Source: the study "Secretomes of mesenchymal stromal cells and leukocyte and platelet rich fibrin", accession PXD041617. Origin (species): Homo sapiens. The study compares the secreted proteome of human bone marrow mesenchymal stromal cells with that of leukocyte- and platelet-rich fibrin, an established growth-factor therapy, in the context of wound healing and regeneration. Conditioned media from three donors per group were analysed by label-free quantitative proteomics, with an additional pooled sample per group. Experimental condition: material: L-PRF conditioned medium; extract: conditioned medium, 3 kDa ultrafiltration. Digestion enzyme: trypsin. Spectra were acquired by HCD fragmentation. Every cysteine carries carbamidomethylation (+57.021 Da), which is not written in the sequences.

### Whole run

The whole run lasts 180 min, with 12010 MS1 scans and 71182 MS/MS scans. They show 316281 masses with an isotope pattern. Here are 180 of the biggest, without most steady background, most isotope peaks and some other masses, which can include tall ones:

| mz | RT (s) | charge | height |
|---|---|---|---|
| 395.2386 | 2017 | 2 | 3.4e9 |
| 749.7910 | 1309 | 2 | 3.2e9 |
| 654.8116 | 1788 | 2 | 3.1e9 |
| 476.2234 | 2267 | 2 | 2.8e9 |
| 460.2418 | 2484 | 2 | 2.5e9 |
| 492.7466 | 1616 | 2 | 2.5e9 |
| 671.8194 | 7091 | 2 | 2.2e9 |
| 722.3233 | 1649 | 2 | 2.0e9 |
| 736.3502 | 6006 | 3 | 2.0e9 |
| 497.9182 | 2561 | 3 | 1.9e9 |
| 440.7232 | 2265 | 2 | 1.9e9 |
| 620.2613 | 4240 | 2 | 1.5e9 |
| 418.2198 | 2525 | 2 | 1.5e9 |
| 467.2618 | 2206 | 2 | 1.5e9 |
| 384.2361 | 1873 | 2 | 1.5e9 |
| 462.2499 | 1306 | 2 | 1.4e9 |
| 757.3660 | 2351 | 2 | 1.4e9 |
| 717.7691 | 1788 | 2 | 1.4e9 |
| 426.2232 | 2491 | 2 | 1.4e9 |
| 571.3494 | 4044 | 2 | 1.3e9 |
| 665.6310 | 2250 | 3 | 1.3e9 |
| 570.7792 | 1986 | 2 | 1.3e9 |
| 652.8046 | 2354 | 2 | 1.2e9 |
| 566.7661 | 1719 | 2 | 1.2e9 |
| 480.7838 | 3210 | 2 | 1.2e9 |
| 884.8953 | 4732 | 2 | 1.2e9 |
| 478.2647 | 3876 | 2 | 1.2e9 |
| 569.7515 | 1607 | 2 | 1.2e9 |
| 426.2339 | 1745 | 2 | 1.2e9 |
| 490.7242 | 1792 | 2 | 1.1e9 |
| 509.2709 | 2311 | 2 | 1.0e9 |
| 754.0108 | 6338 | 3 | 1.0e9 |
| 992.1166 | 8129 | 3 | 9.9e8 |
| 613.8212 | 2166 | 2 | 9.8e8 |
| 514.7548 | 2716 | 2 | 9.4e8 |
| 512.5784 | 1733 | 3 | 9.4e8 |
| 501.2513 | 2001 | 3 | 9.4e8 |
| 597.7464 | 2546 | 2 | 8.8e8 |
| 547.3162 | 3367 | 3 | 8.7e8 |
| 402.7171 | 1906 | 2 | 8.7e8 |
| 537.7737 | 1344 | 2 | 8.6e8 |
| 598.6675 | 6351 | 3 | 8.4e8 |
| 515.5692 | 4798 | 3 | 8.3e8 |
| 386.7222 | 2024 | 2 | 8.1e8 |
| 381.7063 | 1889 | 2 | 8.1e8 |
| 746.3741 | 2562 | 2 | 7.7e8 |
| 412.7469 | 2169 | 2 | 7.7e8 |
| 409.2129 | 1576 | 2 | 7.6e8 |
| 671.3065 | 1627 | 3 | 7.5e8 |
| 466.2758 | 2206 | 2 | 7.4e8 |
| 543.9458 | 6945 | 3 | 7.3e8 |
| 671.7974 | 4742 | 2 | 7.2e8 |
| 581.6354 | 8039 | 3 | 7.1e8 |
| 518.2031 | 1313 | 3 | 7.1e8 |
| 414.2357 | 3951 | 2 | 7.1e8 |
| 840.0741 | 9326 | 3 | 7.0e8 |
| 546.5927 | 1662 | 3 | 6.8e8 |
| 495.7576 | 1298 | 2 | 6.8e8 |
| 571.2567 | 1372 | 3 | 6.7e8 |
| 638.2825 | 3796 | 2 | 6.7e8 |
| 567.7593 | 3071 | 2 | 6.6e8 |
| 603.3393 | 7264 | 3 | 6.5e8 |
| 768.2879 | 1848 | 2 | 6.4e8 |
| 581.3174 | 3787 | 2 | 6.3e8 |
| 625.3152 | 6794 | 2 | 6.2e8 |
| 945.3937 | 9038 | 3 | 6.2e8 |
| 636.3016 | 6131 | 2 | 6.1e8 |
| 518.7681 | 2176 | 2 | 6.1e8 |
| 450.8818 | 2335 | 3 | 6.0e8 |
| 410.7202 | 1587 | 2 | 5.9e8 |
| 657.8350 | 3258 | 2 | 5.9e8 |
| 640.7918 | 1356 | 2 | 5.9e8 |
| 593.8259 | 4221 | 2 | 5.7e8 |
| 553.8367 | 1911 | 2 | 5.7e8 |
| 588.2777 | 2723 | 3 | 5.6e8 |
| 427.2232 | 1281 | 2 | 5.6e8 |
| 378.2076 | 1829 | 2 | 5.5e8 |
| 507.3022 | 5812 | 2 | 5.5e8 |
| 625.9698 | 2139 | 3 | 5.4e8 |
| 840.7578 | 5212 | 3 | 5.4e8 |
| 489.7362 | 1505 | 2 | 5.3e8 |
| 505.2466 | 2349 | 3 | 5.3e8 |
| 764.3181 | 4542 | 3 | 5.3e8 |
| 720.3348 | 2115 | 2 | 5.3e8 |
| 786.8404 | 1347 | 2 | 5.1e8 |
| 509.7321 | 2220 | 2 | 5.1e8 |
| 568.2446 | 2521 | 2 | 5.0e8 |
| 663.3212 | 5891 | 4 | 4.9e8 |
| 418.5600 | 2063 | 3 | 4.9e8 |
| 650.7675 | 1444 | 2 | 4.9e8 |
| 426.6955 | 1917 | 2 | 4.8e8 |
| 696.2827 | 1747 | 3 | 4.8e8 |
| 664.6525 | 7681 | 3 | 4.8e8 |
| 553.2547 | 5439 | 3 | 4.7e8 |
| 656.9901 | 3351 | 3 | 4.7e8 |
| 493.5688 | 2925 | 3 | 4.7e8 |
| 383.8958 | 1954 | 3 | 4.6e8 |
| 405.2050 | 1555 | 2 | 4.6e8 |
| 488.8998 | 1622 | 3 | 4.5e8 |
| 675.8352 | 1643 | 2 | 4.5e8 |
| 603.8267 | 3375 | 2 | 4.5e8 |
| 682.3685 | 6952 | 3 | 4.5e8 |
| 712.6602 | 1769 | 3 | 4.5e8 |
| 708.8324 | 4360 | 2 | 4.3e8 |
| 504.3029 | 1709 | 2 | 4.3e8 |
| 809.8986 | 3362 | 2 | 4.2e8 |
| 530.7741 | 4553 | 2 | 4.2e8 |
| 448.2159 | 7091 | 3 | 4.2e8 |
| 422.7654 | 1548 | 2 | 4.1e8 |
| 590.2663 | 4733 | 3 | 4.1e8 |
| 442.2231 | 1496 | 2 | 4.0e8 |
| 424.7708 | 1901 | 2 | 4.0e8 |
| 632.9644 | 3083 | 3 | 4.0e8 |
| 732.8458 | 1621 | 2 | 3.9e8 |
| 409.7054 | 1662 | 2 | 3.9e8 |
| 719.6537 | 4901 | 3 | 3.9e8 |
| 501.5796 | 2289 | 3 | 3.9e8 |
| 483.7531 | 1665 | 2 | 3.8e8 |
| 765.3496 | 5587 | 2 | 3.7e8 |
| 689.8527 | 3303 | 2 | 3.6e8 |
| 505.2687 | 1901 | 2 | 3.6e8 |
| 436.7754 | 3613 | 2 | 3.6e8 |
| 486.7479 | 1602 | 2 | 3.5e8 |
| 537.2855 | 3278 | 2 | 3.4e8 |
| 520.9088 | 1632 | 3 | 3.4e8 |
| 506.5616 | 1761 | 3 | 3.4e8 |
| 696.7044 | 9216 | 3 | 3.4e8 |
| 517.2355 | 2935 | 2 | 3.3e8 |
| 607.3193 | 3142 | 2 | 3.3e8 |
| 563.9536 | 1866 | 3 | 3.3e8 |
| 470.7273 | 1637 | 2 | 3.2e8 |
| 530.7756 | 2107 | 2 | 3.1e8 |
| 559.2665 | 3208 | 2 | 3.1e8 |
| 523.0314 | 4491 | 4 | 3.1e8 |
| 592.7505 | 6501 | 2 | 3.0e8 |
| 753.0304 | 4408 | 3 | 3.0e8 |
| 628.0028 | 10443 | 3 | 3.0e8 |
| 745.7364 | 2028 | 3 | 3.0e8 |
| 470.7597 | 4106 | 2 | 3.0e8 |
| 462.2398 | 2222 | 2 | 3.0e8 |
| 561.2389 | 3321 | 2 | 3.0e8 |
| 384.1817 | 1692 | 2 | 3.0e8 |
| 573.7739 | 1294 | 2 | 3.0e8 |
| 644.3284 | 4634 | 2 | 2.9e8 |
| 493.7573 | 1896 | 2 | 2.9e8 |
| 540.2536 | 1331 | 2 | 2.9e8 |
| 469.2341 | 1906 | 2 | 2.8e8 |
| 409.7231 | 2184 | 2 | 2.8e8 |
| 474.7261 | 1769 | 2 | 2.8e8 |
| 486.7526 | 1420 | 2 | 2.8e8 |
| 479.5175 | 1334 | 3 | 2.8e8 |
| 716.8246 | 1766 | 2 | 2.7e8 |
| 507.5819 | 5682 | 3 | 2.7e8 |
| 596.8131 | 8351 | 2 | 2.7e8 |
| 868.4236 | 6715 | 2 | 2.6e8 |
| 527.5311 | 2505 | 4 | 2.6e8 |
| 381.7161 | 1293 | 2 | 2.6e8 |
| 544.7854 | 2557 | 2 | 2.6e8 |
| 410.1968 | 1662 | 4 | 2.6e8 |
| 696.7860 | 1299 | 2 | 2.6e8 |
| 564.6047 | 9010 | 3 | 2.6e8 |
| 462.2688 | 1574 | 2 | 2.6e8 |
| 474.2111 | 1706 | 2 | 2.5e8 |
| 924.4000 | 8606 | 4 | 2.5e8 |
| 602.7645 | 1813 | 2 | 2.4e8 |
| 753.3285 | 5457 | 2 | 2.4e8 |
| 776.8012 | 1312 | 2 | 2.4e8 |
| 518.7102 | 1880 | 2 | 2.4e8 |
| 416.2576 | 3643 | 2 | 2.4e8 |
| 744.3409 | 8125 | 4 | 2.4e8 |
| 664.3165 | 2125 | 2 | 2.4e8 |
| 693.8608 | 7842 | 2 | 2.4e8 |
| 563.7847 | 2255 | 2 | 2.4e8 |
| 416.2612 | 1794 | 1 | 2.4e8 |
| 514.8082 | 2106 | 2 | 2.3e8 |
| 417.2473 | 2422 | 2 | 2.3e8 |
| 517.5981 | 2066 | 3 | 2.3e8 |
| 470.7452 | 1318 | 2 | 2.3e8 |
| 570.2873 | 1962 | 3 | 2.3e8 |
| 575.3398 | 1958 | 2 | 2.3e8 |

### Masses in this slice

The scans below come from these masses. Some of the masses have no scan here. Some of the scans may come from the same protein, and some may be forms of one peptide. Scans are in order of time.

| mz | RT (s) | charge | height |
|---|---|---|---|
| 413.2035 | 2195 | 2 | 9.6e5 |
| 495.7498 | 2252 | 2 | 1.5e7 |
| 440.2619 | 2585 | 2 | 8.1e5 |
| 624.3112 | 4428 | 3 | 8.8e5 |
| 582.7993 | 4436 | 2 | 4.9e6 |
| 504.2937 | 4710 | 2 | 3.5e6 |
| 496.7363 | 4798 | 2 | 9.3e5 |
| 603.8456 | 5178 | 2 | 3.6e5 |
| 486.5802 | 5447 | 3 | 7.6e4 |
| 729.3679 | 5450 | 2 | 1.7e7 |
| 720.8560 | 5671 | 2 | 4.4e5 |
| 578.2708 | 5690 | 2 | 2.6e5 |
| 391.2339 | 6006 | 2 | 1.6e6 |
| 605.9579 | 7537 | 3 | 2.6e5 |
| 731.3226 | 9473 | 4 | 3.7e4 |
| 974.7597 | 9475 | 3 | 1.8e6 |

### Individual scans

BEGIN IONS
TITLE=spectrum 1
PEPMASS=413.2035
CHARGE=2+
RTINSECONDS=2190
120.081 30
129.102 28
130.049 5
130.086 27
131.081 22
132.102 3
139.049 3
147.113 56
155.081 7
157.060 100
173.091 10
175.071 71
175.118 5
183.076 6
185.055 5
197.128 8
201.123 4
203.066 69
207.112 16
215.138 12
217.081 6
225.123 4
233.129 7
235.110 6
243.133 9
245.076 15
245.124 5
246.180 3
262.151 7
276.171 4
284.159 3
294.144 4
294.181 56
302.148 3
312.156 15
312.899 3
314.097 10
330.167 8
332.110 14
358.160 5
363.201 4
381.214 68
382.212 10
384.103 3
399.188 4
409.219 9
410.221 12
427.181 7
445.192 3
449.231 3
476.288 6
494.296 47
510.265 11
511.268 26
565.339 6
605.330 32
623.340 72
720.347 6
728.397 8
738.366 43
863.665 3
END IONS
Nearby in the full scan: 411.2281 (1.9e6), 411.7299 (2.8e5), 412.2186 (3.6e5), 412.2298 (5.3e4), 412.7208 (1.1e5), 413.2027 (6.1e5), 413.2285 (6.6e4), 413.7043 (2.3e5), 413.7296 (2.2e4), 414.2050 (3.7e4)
Peak assignments:
120.081 immonium F
129.102 y1-H2O
130.086 y1-NH3
147.113 y1
175.071 a2
185.055 b2-H2O
201.123 int. LS
203.066 b2
207.112 int. SF-CO
215.138 int. EL-CO
217.081 int. DE-CO
225.123 int. EL-H2O
235.110 int. SF
243.133 int. EL
245.076 int. DE
276.171 y2-H2O
294.181 y2
312.156 int. ELS-H2O
314.097 b3-H2O
330.167 int. ELS
332.110 b3
358.160 int. DEL
363.201 y3-H2O
381.214 y3
427.181 b4-H2O
445.192 b4
476.288 y4-H2O
494.296 y4
605.330 y5-H2O
623.340 y5
738.366 y6
Sequence: SDELSFK (confidence 0.99)

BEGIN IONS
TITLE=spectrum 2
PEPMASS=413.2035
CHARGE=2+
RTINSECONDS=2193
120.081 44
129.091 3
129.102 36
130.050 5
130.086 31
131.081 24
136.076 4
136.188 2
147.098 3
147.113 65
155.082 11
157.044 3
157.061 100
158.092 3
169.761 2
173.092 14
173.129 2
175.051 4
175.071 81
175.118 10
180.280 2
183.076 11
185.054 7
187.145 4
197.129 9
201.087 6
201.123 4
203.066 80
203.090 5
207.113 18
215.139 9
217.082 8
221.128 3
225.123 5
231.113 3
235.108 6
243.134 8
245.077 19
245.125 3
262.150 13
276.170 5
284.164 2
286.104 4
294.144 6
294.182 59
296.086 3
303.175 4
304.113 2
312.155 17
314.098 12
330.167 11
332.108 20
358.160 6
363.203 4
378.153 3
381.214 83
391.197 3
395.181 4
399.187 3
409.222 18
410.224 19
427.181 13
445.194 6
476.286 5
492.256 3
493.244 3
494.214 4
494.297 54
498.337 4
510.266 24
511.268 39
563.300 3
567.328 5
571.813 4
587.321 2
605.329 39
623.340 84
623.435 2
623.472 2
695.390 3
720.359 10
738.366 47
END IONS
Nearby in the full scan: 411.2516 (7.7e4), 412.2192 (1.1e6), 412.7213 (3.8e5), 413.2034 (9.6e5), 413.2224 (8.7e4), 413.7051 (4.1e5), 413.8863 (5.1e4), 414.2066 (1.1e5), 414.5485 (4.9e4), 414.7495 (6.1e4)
Same precursor as scan 1 and at about the same time. The peaks in common include that scan's b3, b4, y1, y2, y3, y4, y5 and y6.
Peak assignments:
120.081 immonium F
129.102 y1-H2O
130.086 y1-NH3
147.113 y1
173.129 int. LS-CO
175.071 a2
185.054 b2-H2O
201.123 int. LS
203.066 b2
207.113 int. SF-CO
215.139 int. EL-CO
217.082 int. DE-CO
225.123 int. EL-H2O
235.108 int. SF
243.134 int. EL
245.077 int. DE
276.170 y2-H2O
294.182 y2
304.113 a3
312.155 int. ELS-H2O
314.098 b3-H2O
330.167 int. ELS
332.108 b3
358.160 int. DEL
363.203 y3-H2O
381.214 y3
427.181 b4-H2O
445.194 b4
476.286 y4-H2O
494.297 y4
605.329 y5-H2O
623.340 y5
720.359 y6-H2O
738.366 y6
Sequence: SDELSFK (confidence 0.99)

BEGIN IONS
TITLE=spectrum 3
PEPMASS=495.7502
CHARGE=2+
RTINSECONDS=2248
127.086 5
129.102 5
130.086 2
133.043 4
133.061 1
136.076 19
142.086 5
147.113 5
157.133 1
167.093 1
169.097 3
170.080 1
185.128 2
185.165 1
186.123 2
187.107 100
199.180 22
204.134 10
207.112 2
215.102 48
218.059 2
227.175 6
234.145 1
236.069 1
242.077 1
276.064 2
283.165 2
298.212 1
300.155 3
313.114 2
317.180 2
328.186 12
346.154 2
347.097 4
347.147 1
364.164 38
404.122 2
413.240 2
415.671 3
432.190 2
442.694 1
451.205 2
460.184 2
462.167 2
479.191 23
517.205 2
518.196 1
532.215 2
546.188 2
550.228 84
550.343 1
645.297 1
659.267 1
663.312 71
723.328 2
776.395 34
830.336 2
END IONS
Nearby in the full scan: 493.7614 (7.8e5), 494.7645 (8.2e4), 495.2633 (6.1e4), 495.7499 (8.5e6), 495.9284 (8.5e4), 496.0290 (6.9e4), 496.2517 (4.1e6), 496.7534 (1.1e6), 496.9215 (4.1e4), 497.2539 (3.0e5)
Peak assignments:
129.102 y1-H2O
130.086 y1-NH3
133.043 immonium C(cam)
147.113 y1
157.133 int. IA-CO
185.128 int. IA
186.123 y2-H2O
187.107 a2
199.180 int. II-CO
204.134 y2
215.102 b2
218.059 int. CG
227.175 int. II
276.064 int. DC
298.212 int. IIA
300.155 int. IAD
328.186 b3
346.154 y3-H2O
364.164 y3
404.122 int. ADCG
413.240 int. IIAD
460.184 int. IADC
462.167 y4-NH3
479.191 y4
532.215 y5-H2O
550.228 y5
645.297 y6-H2O
663.312 y6
776.395 y7
Sequence: DVIIADCGK (confidence 0.99)

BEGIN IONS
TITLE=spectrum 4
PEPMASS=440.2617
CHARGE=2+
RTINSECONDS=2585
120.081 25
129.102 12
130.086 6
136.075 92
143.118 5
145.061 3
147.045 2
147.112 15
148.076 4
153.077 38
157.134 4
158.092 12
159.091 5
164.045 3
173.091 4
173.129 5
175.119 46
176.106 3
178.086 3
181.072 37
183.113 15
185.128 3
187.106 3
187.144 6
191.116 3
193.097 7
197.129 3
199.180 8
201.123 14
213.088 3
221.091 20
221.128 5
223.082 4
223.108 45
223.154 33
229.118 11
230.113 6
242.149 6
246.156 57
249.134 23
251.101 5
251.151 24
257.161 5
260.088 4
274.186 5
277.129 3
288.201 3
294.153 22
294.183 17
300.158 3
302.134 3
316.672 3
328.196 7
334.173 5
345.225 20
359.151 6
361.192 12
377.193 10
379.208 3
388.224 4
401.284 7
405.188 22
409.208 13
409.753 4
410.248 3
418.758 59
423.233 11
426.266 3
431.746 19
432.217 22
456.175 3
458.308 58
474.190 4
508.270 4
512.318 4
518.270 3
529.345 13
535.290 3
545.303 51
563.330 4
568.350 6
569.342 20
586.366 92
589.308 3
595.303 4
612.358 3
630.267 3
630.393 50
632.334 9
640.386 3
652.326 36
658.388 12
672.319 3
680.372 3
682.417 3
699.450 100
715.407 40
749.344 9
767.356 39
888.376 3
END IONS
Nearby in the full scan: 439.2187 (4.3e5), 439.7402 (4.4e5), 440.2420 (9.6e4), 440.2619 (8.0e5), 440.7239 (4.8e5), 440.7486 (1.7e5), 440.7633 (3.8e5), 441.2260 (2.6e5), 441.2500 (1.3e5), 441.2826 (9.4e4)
Peak assignments:
153.077 a1
158.092 y1-NH3
175.119 y1
181.072 b1
257.161 y2-NH3
274.186 y2
294.153 b2
328.196 y3-NH3
345.225 y3
405.188 b3-NH3
431.746 precursor-NH3++
458.308 y4
518.270 b4-NH3
569.342 y5-NH3
586.366 y5
589.308 b5-NH3
682.417 y6-NH3
699.450 y6
Sequence: [+43.0058]-HLQLAVR (confidence 0.90)

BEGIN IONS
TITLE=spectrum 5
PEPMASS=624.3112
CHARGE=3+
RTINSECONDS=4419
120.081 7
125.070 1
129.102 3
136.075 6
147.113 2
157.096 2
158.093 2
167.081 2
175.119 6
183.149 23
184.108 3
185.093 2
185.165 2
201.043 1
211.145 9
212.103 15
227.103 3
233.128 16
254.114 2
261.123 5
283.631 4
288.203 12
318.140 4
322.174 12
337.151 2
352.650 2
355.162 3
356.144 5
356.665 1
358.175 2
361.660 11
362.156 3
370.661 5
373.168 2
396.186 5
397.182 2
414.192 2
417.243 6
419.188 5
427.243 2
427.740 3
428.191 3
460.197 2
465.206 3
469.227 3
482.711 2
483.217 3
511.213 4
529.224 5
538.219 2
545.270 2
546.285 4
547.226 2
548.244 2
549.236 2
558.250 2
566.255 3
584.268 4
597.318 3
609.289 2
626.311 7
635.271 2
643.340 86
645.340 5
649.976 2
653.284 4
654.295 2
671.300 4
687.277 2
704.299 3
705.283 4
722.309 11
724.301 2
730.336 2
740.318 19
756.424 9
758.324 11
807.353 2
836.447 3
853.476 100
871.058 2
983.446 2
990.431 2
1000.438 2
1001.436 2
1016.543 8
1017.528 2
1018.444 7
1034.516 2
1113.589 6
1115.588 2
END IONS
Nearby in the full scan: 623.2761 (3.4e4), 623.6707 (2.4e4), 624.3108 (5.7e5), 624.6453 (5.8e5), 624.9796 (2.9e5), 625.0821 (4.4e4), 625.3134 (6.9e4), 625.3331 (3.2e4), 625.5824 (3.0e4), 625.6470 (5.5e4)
Peak assignments:
136.075 immonium Y
157.096 int. PS-CO
158.093 y1-NH3
167.081 int. PS-H2O
175.119 y1
183.149 int. PL-CO
184.108 a2
185.093 int. PS
211.145 int. PL
212.103 b2
227.103 int. PE
233.128 int. PY-CO
261.123 int. PY
288.203 y2
322.174 y5++
356.144 int. PEE
358.175 int. PYP
373.168 int. PSST
396.186 b4
417.243 y3
427.243 y7++
465.206 b5-H2O
469.227 int. LPEE
483.217 b5
546.285 y4
566.255 b6-H2O
584.268 b6
626.311 y5-NH3
643.340 y5
653.284 b7-H2O
671.300 b7
730.336 a8
740.318 b8-H2O
756.424 y6
758.324 b8
836.447 y7-NH3
853.476 y7
1000.438 b10-H2O
1001.436 b10-NH3
1016.543 y8
1018.444 b10
1113.589 y9
Sequence: PNPSSTSSPYPLPEEIR (confidence 0.99)

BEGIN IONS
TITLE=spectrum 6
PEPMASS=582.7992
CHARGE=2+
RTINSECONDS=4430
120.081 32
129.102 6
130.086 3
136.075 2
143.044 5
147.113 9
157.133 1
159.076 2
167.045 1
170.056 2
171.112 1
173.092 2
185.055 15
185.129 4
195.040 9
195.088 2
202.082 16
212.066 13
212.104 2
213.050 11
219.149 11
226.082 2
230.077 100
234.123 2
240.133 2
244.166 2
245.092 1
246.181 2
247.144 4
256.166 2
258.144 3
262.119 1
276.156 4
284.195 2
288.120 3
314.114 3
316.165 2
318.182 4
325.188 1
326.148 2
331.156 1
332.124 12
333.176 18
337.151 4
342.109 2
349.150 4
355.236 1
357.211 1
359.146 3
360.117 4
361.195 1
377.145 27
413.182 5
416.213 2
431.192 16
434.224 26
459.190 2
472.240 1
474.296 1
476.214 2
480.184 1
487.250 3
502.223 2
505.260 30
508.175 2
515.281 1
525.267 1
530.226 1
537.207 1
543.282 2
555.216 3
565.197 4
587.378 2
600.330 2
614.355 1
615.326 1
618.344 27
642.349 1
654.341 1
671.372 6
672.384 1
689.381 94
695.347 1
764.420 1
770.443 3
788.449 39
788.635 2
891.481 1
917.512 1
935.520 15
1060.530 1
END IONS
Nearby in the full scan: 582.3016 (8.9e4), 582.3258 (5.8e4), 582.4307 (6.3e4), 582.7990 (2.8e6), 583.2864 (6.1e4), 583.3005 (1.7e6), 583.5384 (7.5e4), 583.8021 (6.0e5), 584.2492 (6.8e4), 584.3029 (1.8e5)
Peak assignments:
120.081 immonium F
129.102 y1-H2O
130.086 y1-NH3
147.113 y1
157.133 int. AL-CO
159.076 int. TG
171.112 int. VA
173.092 int. AT
185.129 int. AL
202.082 a2
212.066 b2-H2O
213.050 b2-NH3
219.149 int. FV-CO
230.077 b2
234.123 int. NF-CO
247.144 int. FV
256.166 int. ALA
258.144 y2-H2O
262.119 int. NF
276.156 y2
284.195 int. VAL
288.120 int. TGE
318.182 int. FVA
333.176 y3
349.150 a3
355.236 int. VALA
357.211 int. ALAT
360.117 b3-NH3
377.145 b3
416.213 y4-H2O
434.224 y4
459.190 b4-NH3
476.214 b4
487.250 y5-H2O
505.260 y5
530.226 b5-NH3
600.330 y6-H2O
618.344 y6
671.372 y7-H2O
689.381 y7
770.443 y8-H2O
788.449 y8
917.512 y9-H2O
935.520 y9
Sequence: DNFVALATGEK (confidence 0.99)

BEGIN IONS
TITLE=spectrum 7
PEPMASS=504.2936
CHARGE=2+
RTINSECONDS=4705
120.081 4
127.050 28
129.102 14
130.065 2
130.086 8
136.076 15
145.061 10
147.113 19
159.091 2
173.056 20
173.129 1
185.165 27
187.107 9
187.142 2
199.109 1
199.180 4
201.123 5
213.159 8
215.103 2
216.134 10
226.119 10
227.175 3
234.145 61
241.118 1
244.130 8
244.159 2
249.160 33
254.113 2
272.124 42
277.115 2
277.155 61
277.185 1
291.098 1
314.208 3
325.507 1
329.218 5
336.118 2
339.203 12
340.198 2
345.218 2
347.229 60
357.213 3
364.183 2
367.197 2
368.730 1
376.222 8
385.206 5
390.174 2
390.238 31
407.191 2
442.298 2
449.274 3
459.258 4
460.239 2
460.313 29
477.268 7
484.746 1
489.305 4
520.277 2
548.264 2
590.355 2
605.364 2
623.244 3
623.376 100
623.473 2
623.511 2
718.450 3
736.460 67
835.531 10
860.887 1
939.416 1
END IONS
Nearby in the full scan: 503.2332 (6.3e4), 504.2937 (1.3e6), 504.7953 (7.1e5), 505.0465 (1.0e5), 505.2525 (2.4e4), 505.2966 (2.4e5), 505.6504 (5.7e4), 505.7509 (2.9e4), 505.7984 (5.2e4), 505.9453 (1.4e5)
Peak assignments:
129.102 y1-H2O
130.086 y1-NH3
136.076 immonium Y
145.061 a2
147.113 y1
173.056 b2
173.129 int. LS-CO
185.165 int. VI-CO
187.107 int. DV-CO
199.180 int. IL-CO
201.123 int. LS
213.159 int. VI
215.103 int. DV
216.134 y2-H2O
227.175 int. IL
234.145 y2
244.130 a3
249.160 int. IY-CO
254.113 b3-H2O
272.124 b3
277.155 int. IY
314.208 int. ILS
329.218 y3-H2O
347.229 y3
357.213 a4
367.197 b4-H2O
368.730 y6++
376.222 int. VIY
385.206 b4
390.238 int. IYI
442.298 y4-H2O
460.313 y4
477.268 int. YILS
489.305 int. VIYI
605.364 y5-H2O
623.376 y5
718.450 y6-H2O
736.460 y6
835.531 y7
Sequence: GDVIYILSK (confidence 0.99)

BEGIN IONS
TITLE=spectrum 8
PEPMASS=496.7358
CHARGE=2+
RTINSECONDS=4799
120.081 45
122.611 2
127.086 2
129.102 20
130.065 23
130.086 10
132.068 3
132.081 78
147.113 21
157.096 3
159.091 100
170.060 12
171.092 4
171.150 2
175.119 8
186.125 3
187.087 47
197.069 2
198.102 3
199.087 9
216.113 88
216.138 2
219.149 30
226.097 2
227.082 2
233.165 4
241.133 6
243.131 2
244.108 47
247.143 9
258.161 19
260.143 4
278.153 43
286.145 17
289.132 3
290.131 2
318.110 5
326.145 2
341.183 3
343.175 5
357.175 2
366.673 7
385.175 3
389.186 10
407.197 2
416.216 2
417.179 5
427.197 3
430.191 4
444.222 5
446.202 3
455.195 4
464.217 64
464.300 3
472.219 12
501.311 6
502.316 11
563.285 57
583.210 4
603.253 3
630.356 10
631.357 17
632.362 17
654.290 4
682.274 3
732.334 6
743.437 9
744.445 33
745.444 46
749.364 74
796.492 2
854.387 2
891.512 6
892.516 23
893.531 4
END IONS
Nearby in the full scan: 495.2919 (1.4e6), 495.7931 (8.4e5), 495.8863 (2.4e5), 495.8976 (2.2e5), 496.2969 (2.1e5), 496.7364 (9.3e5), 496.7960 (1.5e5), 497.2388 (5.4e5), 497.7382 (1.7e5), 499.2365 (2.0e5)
Peak assignments:
129.102 y1-H2O
130.086 y1-NH3
147.113 y1
157.096 int. VG
159.091 immonium W
216.113 a2
226.097 b2-H2O
244.108 b2
260.143 y2-H2O
278.153 y2
318.110 int. GEM
343.175 int. WVG
366.673 y6-NH3++
389.186 y3-H2O
407.197 y3
417.179 int. VGEM
430.191 b3
446.202 y4-H2O
464.217 y4
472.219 int. WVGE
563.285 y5
732.334 y6-NH3
749.364 y6
Sequence: GWWVGEMK (confidence 0.99)

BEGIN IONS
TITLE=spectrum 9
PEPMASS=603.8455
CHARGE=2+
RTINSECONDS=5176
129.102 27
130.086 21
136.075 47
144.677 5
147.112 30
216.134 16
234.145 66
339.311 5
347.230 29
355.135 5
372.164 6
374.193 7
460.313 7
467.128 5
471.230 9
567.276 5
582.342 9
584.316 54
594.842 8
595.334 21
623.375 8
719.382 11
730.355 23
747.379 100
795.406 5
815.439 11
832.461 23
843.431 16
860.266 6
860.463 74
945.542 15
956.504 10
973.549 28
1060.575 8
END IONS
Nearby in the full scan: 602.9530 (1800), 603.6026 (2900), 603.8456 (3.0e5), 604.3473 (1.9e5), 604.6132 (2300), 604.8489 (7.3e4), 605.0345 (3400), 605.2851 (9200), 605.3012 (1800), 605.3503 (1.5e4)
Against scan 7, this peptide measures about 199.10 Da heavier. Shared peaks include scan 7's y1, y2, y3, y4 and y5. Shifted by that mass: scan 7's b2 to 372.164 (b3 here), b3 to 471.230 (b4 here), b4 to 584.316 (b5 here).
Peak assignments:
129.102 y1-H2O
130.086 y1-NH3
136.075 immonium Y
147.112 y1
216.134 y2-H2O
234.145 y2
347.230 y3
355.135 b3-NH3
372.164 b3
374.193 b6++
460.313 y4
471.230 b4
584.316 b5
594.842 precursor-H2O++
595.334 precursor-NH3++
623.375 y5
719.382 a6
730.355 b6-NH3
747.379 b6
843.431 b7-NH3
860.463 b7
973.549 b8
1060.575 b9
Sequence: [+43.0058]-RGDVIYILSK (confidence 0.80)

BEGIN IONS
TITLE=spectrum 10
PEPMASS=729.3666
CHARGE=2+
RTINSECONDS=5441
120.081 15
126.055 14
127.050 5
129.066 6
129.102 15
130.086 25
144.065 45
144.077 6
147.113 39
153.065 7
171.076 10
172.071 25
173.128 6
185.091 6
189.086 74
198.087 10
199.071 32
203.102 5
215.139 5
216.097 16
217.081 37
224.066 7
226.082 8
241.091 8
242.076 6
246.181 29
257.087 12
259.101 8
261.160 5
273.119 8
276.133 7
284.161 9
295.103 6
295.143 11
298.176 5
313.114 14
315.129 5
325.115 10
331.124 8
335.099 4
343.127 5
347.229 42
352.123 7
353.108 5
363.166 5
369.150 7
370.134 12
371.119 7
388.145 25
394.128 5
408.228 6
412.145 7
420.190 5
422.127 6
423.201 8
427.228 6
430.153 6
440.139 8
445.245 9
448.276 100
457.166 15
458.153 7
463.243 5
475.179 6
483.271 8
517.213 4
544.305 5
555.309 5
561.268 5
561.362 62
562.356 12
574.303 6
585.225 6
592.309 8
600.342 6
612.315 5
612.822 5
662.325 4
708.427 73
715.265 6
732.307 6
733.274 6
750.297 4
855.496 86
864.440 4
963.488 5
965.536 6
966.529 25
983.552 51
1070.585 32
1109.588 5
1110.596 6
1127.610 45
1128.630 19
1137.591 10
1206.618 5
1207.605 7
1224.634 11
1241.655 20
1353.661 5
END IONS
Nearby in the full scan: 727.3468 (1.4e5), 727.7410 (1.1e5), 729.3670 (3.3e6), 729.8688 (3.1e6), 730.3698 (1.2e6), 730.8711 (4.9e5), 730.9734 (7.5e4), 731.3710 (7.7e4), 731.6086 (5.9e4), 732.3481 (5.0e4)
Peak assignments:
120.081 immonium F
129.102 y1-H2O
130.086 y1-NH3
144.077 int. NG-CO
147.113 y1
172.071 int. NG
185.091 int. TT-H2O
189.086 a2
198.087 int. TN-H2O
199.071 b2-H2O
203.102 int. TT
215.139 int. IT
216.097 int. TN
217.081 b2
241.091 int. NGS-H2O
246.181 y2
259.101 int. NGS
261.160 int. FI
273.119 int. TNG
276.133 int. QF
295.143 int. FF
313.114 b3-H2O
331.124 b3
347.229 y3
363.166 int. SQF
370.134 b4-H2O
371.119 b4-NH3
388.145 b4
408.228 int. FFI
420.190 int. GSQF
423.201 int. QFF
448.276 y4
457.166 b5-H2O
458.153 b5-NH3
475.179 b5
483.271 y8-H2O++
555.309 y10-H2O++
561.362 y5
585.225 b6-H2O
612.822 y11-NH3++
708.427 y6
733.274 b7-NH3
750.297 b7
855.496 y7
965.536 y8-H2O
966.529 y8-NH3
983.552 y8
1070.585 y9
1109.588 y10-H2O
1110.596 y10-H2O M+1
1127.610 y10
1224.634 y11-NH3
1241.655 y11
Sequence: DTNGSQFFITTVK (confidence 0.99)

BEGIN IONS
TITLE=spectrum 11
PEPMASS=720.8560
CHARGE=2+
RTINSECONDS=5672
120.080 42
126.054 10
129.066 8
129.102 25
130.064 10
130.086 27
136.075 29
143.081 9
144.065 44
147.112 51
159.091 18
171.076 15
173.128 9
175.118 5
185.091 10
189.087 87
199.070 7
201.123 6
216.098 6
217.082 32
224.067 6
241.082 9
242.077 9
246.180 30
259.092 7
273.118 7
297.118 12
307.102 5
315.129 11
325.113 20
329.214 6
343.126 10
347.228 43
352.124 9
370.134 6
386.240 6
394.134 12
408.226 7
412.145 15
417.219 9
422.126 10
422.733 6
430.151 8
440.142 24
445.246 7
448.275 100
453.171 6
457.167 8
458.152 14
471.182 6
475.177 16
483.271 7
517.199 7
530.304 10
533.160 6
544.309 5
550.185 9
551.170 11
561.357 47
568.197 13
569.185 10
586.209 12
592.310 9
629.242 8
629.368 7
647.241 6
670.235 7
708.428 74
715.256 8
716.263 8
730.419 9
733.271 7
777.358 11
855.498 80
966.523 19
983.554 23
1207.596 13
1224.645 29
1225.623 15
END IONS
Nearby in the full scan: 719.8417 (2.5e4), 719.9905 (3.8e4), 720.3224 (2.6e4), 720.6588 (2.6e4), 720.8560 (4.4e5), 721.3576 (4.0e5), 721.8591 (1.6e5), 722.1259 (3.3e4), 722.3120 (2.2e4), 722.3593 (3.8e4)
Relative to scan 10, the neutral mass is about 17.02 Da lighter. The peaks in common include scan 10's y1, y2, y3, y4, y5, y6, y7 and y8. Moved by the same mass: that scan's b5 to 458.152, b7 to 733.271.
Peak assignments:
120.080 immonium F
129.102 y1-H2O
130.086 y1-NH3
147.112 y1
173.128 int. TV-CO
189.087 a2
199.070 b2-H2O
201.123 int. TV
216.098 int. SQ
217.082 b2
224.067 int. N[-17.0265]GS-H2O
242.077 int. N[-17.0265]GS
246.180 y2
273.118 int. GSQ
329.214 y3-H2O
343.126 int. TN[-17.0265]GS
347.228 y3
370.134 int. N[-17.0265]GSQ
408.226 int. FFI
440.142 b5-H2O
448.275 y4
458.152 b5
483.271 y8-H2O++
561.357 y5
568.197 b6-H2O
569.185 b6-NH3
586.209 b6
708.428 y6
733.271 b7
855.498 y7
966.523 y8-NH3
983.554 y8
1207.596 y11-NH3
Sequence: DTN[-17.0265]GSQFFITTVK (confidence 0.60) or DTNGSQ[-17.0265]FFITTVK (confidence 0.10)
The peaks do not settle the modification site.

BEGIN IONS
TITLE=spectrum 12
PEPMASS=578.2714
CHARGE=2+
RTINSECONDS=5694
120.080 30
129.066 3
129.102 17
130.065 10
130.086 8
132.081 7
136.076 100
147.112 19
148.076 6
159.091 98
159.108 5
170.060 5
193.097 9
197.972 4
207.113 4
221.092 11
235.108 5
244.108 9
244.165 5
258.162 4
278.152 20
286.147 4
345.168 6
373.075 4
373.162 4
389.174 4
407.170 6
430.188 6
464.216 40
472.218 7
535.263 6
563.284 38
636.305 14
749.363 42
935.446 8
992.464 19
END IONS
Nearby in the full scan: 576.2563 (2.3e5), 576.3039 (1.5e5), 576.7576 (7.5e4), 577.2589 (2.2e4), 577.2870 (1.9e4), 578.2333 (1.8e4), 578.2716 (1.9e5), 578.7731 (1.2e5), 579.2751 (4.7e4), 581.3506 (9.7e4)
Against scan 8, the neutral mass is about 163.07 Da heavier. The peaks in common include scan 8's y1, y2, y4, y5 and y6. Moved by the same mass: scan 8's b2 to 407.170 (b3 here).
Peak assignments:
129.102 y1-H2O
130.086 y1-NH3
136.076 immonium Y
147.112 y1
159.091 immonium W
193.097 a2
221.092 b2
244.108 int. GW
278.152 y2
345.168 int. WW-CO
373.162 int. WW
407.170 b3
430.188 int. GWW
464.216 y4
472.218 int. WVGE
563.284 y5
749.363 y6
935.446 y7
992.464 y8
Sequence: YGWWVGEMK (confidence 0.99)

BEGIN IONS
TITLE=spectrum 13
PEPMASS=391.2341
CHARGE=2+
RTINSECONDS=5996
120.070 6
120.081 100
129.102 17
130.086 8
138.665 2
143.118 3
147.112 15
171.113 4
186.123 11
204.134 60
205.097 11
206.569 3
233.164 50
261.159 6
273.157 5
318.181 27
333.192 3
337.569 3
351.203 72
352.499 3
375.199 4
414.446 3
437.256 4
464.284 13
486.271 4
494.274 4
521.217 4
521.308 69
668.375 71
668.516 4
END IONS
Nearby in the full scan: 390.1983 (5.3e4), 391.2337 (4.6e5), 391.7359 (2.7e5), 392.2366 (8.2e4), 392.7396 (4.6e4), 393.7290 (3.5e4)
Peak assignments:
120.081 immonium F
129.102 y1-H2O
130.086 y1-NH3
143.118 int. GL-CO
147.112 y1
171.113 int. GL
186.123 y2-H2O
204.134 y2
205.097 int. FG
233.164 a2
261.159 b2
318.181 b3
333.192 y3-H2O
351.203 y3
375.199 int. GLFG
464.284 y4
521.308 y5
668.375 y6
Sequence: IFGLFGK (confidence 0.99)

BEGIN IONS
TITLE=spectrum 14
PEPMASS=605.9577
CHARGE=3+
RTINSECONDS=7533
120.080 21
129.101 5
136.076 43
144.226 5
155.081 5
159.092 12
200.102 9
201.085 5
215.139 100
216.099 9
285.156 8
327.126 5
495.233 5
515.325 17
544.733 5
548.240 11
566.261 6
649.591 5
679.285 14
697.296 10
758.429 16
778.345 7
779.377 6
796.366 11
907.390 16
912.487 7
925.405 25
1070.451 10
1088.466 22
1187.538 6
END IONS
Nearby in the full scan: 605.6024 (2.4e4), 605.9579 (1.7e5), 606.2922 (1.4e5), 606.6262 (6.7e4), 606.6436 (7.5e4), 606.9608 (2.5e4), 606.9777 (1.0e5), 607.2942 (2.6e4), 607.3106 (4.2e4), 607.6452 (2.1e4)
Peak assignments:
136.076 immonium Y
200.102 int. AQ
201.085 b2
215.139 y2
216.099 int. NT
544.733 b9++
548.240 b5-H2O
566.261 b5
679.285 b6-H2O
697.296 b6
778.345 b7-H2O
796.366 b7
907.390 b8-H2O
925.405 b8
1070.451 b9-H2O
1088.466 b9
1187.538 b10
Sequence: EALDHMVEYVAQNTPV (confidence 0.99)

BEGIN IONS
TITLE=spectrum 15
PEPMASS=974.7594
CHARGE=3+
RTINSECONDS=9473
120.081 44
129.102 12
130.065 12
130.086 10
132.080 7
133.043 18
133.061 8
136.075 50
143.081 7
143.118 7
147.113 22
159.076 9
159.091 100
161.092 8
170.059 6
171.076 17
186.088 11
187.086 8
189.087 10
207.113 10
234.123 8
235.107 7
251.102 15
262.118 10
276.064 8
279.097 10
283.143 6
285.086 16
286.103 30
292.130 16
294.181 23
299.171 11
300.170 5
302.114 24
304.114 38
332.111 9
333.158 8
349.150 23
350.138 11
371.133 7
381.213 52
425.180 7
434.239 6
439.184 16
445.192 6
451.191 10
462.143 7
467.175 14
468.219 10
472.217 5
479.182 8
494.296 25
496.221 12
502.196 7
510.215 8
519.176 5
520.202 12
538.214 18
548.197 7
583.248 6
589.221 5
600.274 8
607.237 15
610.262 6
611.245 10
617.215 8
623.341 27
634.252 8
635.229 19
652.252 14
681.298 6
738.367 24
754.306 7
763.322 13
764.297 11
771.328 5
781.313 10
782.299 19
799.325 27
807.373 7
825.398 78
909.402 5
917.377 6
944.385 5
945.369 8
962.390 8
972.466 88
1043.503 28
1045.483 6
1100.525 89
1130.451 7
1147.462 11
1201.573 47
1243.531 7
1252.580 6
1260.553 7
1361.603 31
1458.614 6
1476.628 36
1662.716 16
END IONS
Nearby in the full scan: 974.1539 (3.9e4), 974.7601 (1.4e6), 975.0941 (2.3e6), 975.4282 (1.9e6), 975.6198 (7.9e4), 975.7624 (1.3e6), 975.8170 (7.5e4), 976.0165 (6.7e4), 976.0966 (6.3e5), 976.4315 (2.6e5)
Compared with scan 1, the neutral mass is about 2096.86 Da heavier. The peaks in common include that scan's y1, y2, y3, y4, y5 and y6.
Peak assignments:
120.081 immonium F
129.102 y1-H2O
130.086 y1-NH3
133.043 immonium C(cam)
136.075 immonium Y
147.113 y1
159.076 int. TG
159.091 immonium W
161.092 a2
171.076 b2-H2O
186.088 int. AN
189.087 b2
207.113 int. YA-CO
234.123 int. NF-CO
235.107 int. YA
251.102 int. DY-CO
262.118 int. NF
276.064 int. DC
279.097 int. DY
286.103 b3-H2O
292.130 int. YQ
294.181 y2
299.171 int. QGL
300.170 int. LW
302.114 int. WD
304.114 b3
332.111 int. SDE
333.158 int. ANF
349.150 int. YAN
381.213 y3
425.180 int. NFY
439.184 a4
445.192 int. SDEL
462.143 int. WDC
467.175 b4
472.217 int. GLWD
494.296 y4
496.221 int. YANF
510.215 a5
520.202 b5-H2O
538.214 b5
623.341 y5
634.252 b6-H2O
635.229 b6-NH3
652.252 b6
681.298 y12++
738.367 y6
771.328 a7
781.313 b7-H2O
782.299 b7-NH3
799.325 b7
825.398 y7
944.385 b8-H2O
945.369 b8-NH3
962.390 b8
972.466 y8
1043.503 y9
1100.525 y10
1130.451 b10-NH3
1147.462 b10
1201.573 y11
1243.531 b11-NH3
1260.553 b11
1361.603 y12
1458.614 y13-H2O
1476.628 y13
1662.716 y14
Sequence: STDYANFYQGLWDCTGAFSDELSFK (confidence 0.99)

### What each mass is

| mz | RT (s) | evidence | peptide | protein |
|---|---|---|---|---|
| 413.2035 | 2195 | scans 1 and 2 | SDELSFK | SKAP2 |
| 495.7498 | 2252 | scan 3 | DVIIADCGK | PPIB |
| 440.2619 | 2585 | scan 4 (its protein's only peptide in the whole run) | [+43.0058]-HLQLAVR | H2AC21 (rests on one peptide) |
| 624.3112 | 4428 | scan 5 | PNPSSTSSPYPLPEEIR | SKAP2 |
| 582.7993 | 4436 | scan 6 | DNFVALATGEK | PPIB |
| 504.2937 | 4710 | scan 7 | GDVIYILSK | SKAP2 |
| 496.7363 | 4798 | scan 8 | GWWVGEMK | SKAP2 |
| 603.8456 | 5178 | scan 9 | [+43.0058]-RGDVIYILSK (uncertain) | SKAP2, if the peptide is right |
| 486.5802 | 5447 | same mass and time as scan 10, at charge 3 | DTNGSQFFITTVK | PPIB |
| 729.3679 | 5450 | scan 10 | DTNGSQFFITTVK | PPIB |
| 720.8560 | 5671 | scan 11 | DTN[-17.0265]GSQFFITTVK (uncertain) | PPIB, if the peptide is right |
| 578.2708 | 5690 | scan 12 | YGWWVGEMK | SKAP2 |
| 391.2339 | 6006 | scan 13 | IFGLFGK | PPIB |
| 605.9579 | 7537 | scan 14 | EALDHMVEYVAQNTPV | PLIN3 |
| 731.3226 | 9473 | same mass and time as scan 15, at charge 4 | STDYANFYQGLWDCTGAFSDELSFK | SKAP2 |
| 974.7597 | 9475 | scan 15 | STDYANFYQGLWDCTGAFSDELSFK | SKAP2 |

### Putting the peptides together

- Scans 1, 2, 5, 7, 8, 12 and 15: 6 peptides of Src kinase-associated phosphoprotein 2 (SKAP2, O75563). These scans cover residues 2-18, 295-319, 321-329 and 334-342 of its 359 residues. Scan 9 may belong here too.
- Scans 3, 6, 10 and 13: 4 peptides of Peptidyl-prolyl cis-trans isomerase B (PPIB, P23284). These scans cover residues 61-67, 74-84, 146-158 and 196-204 of its 216 residues. Scan 11 may belong here too.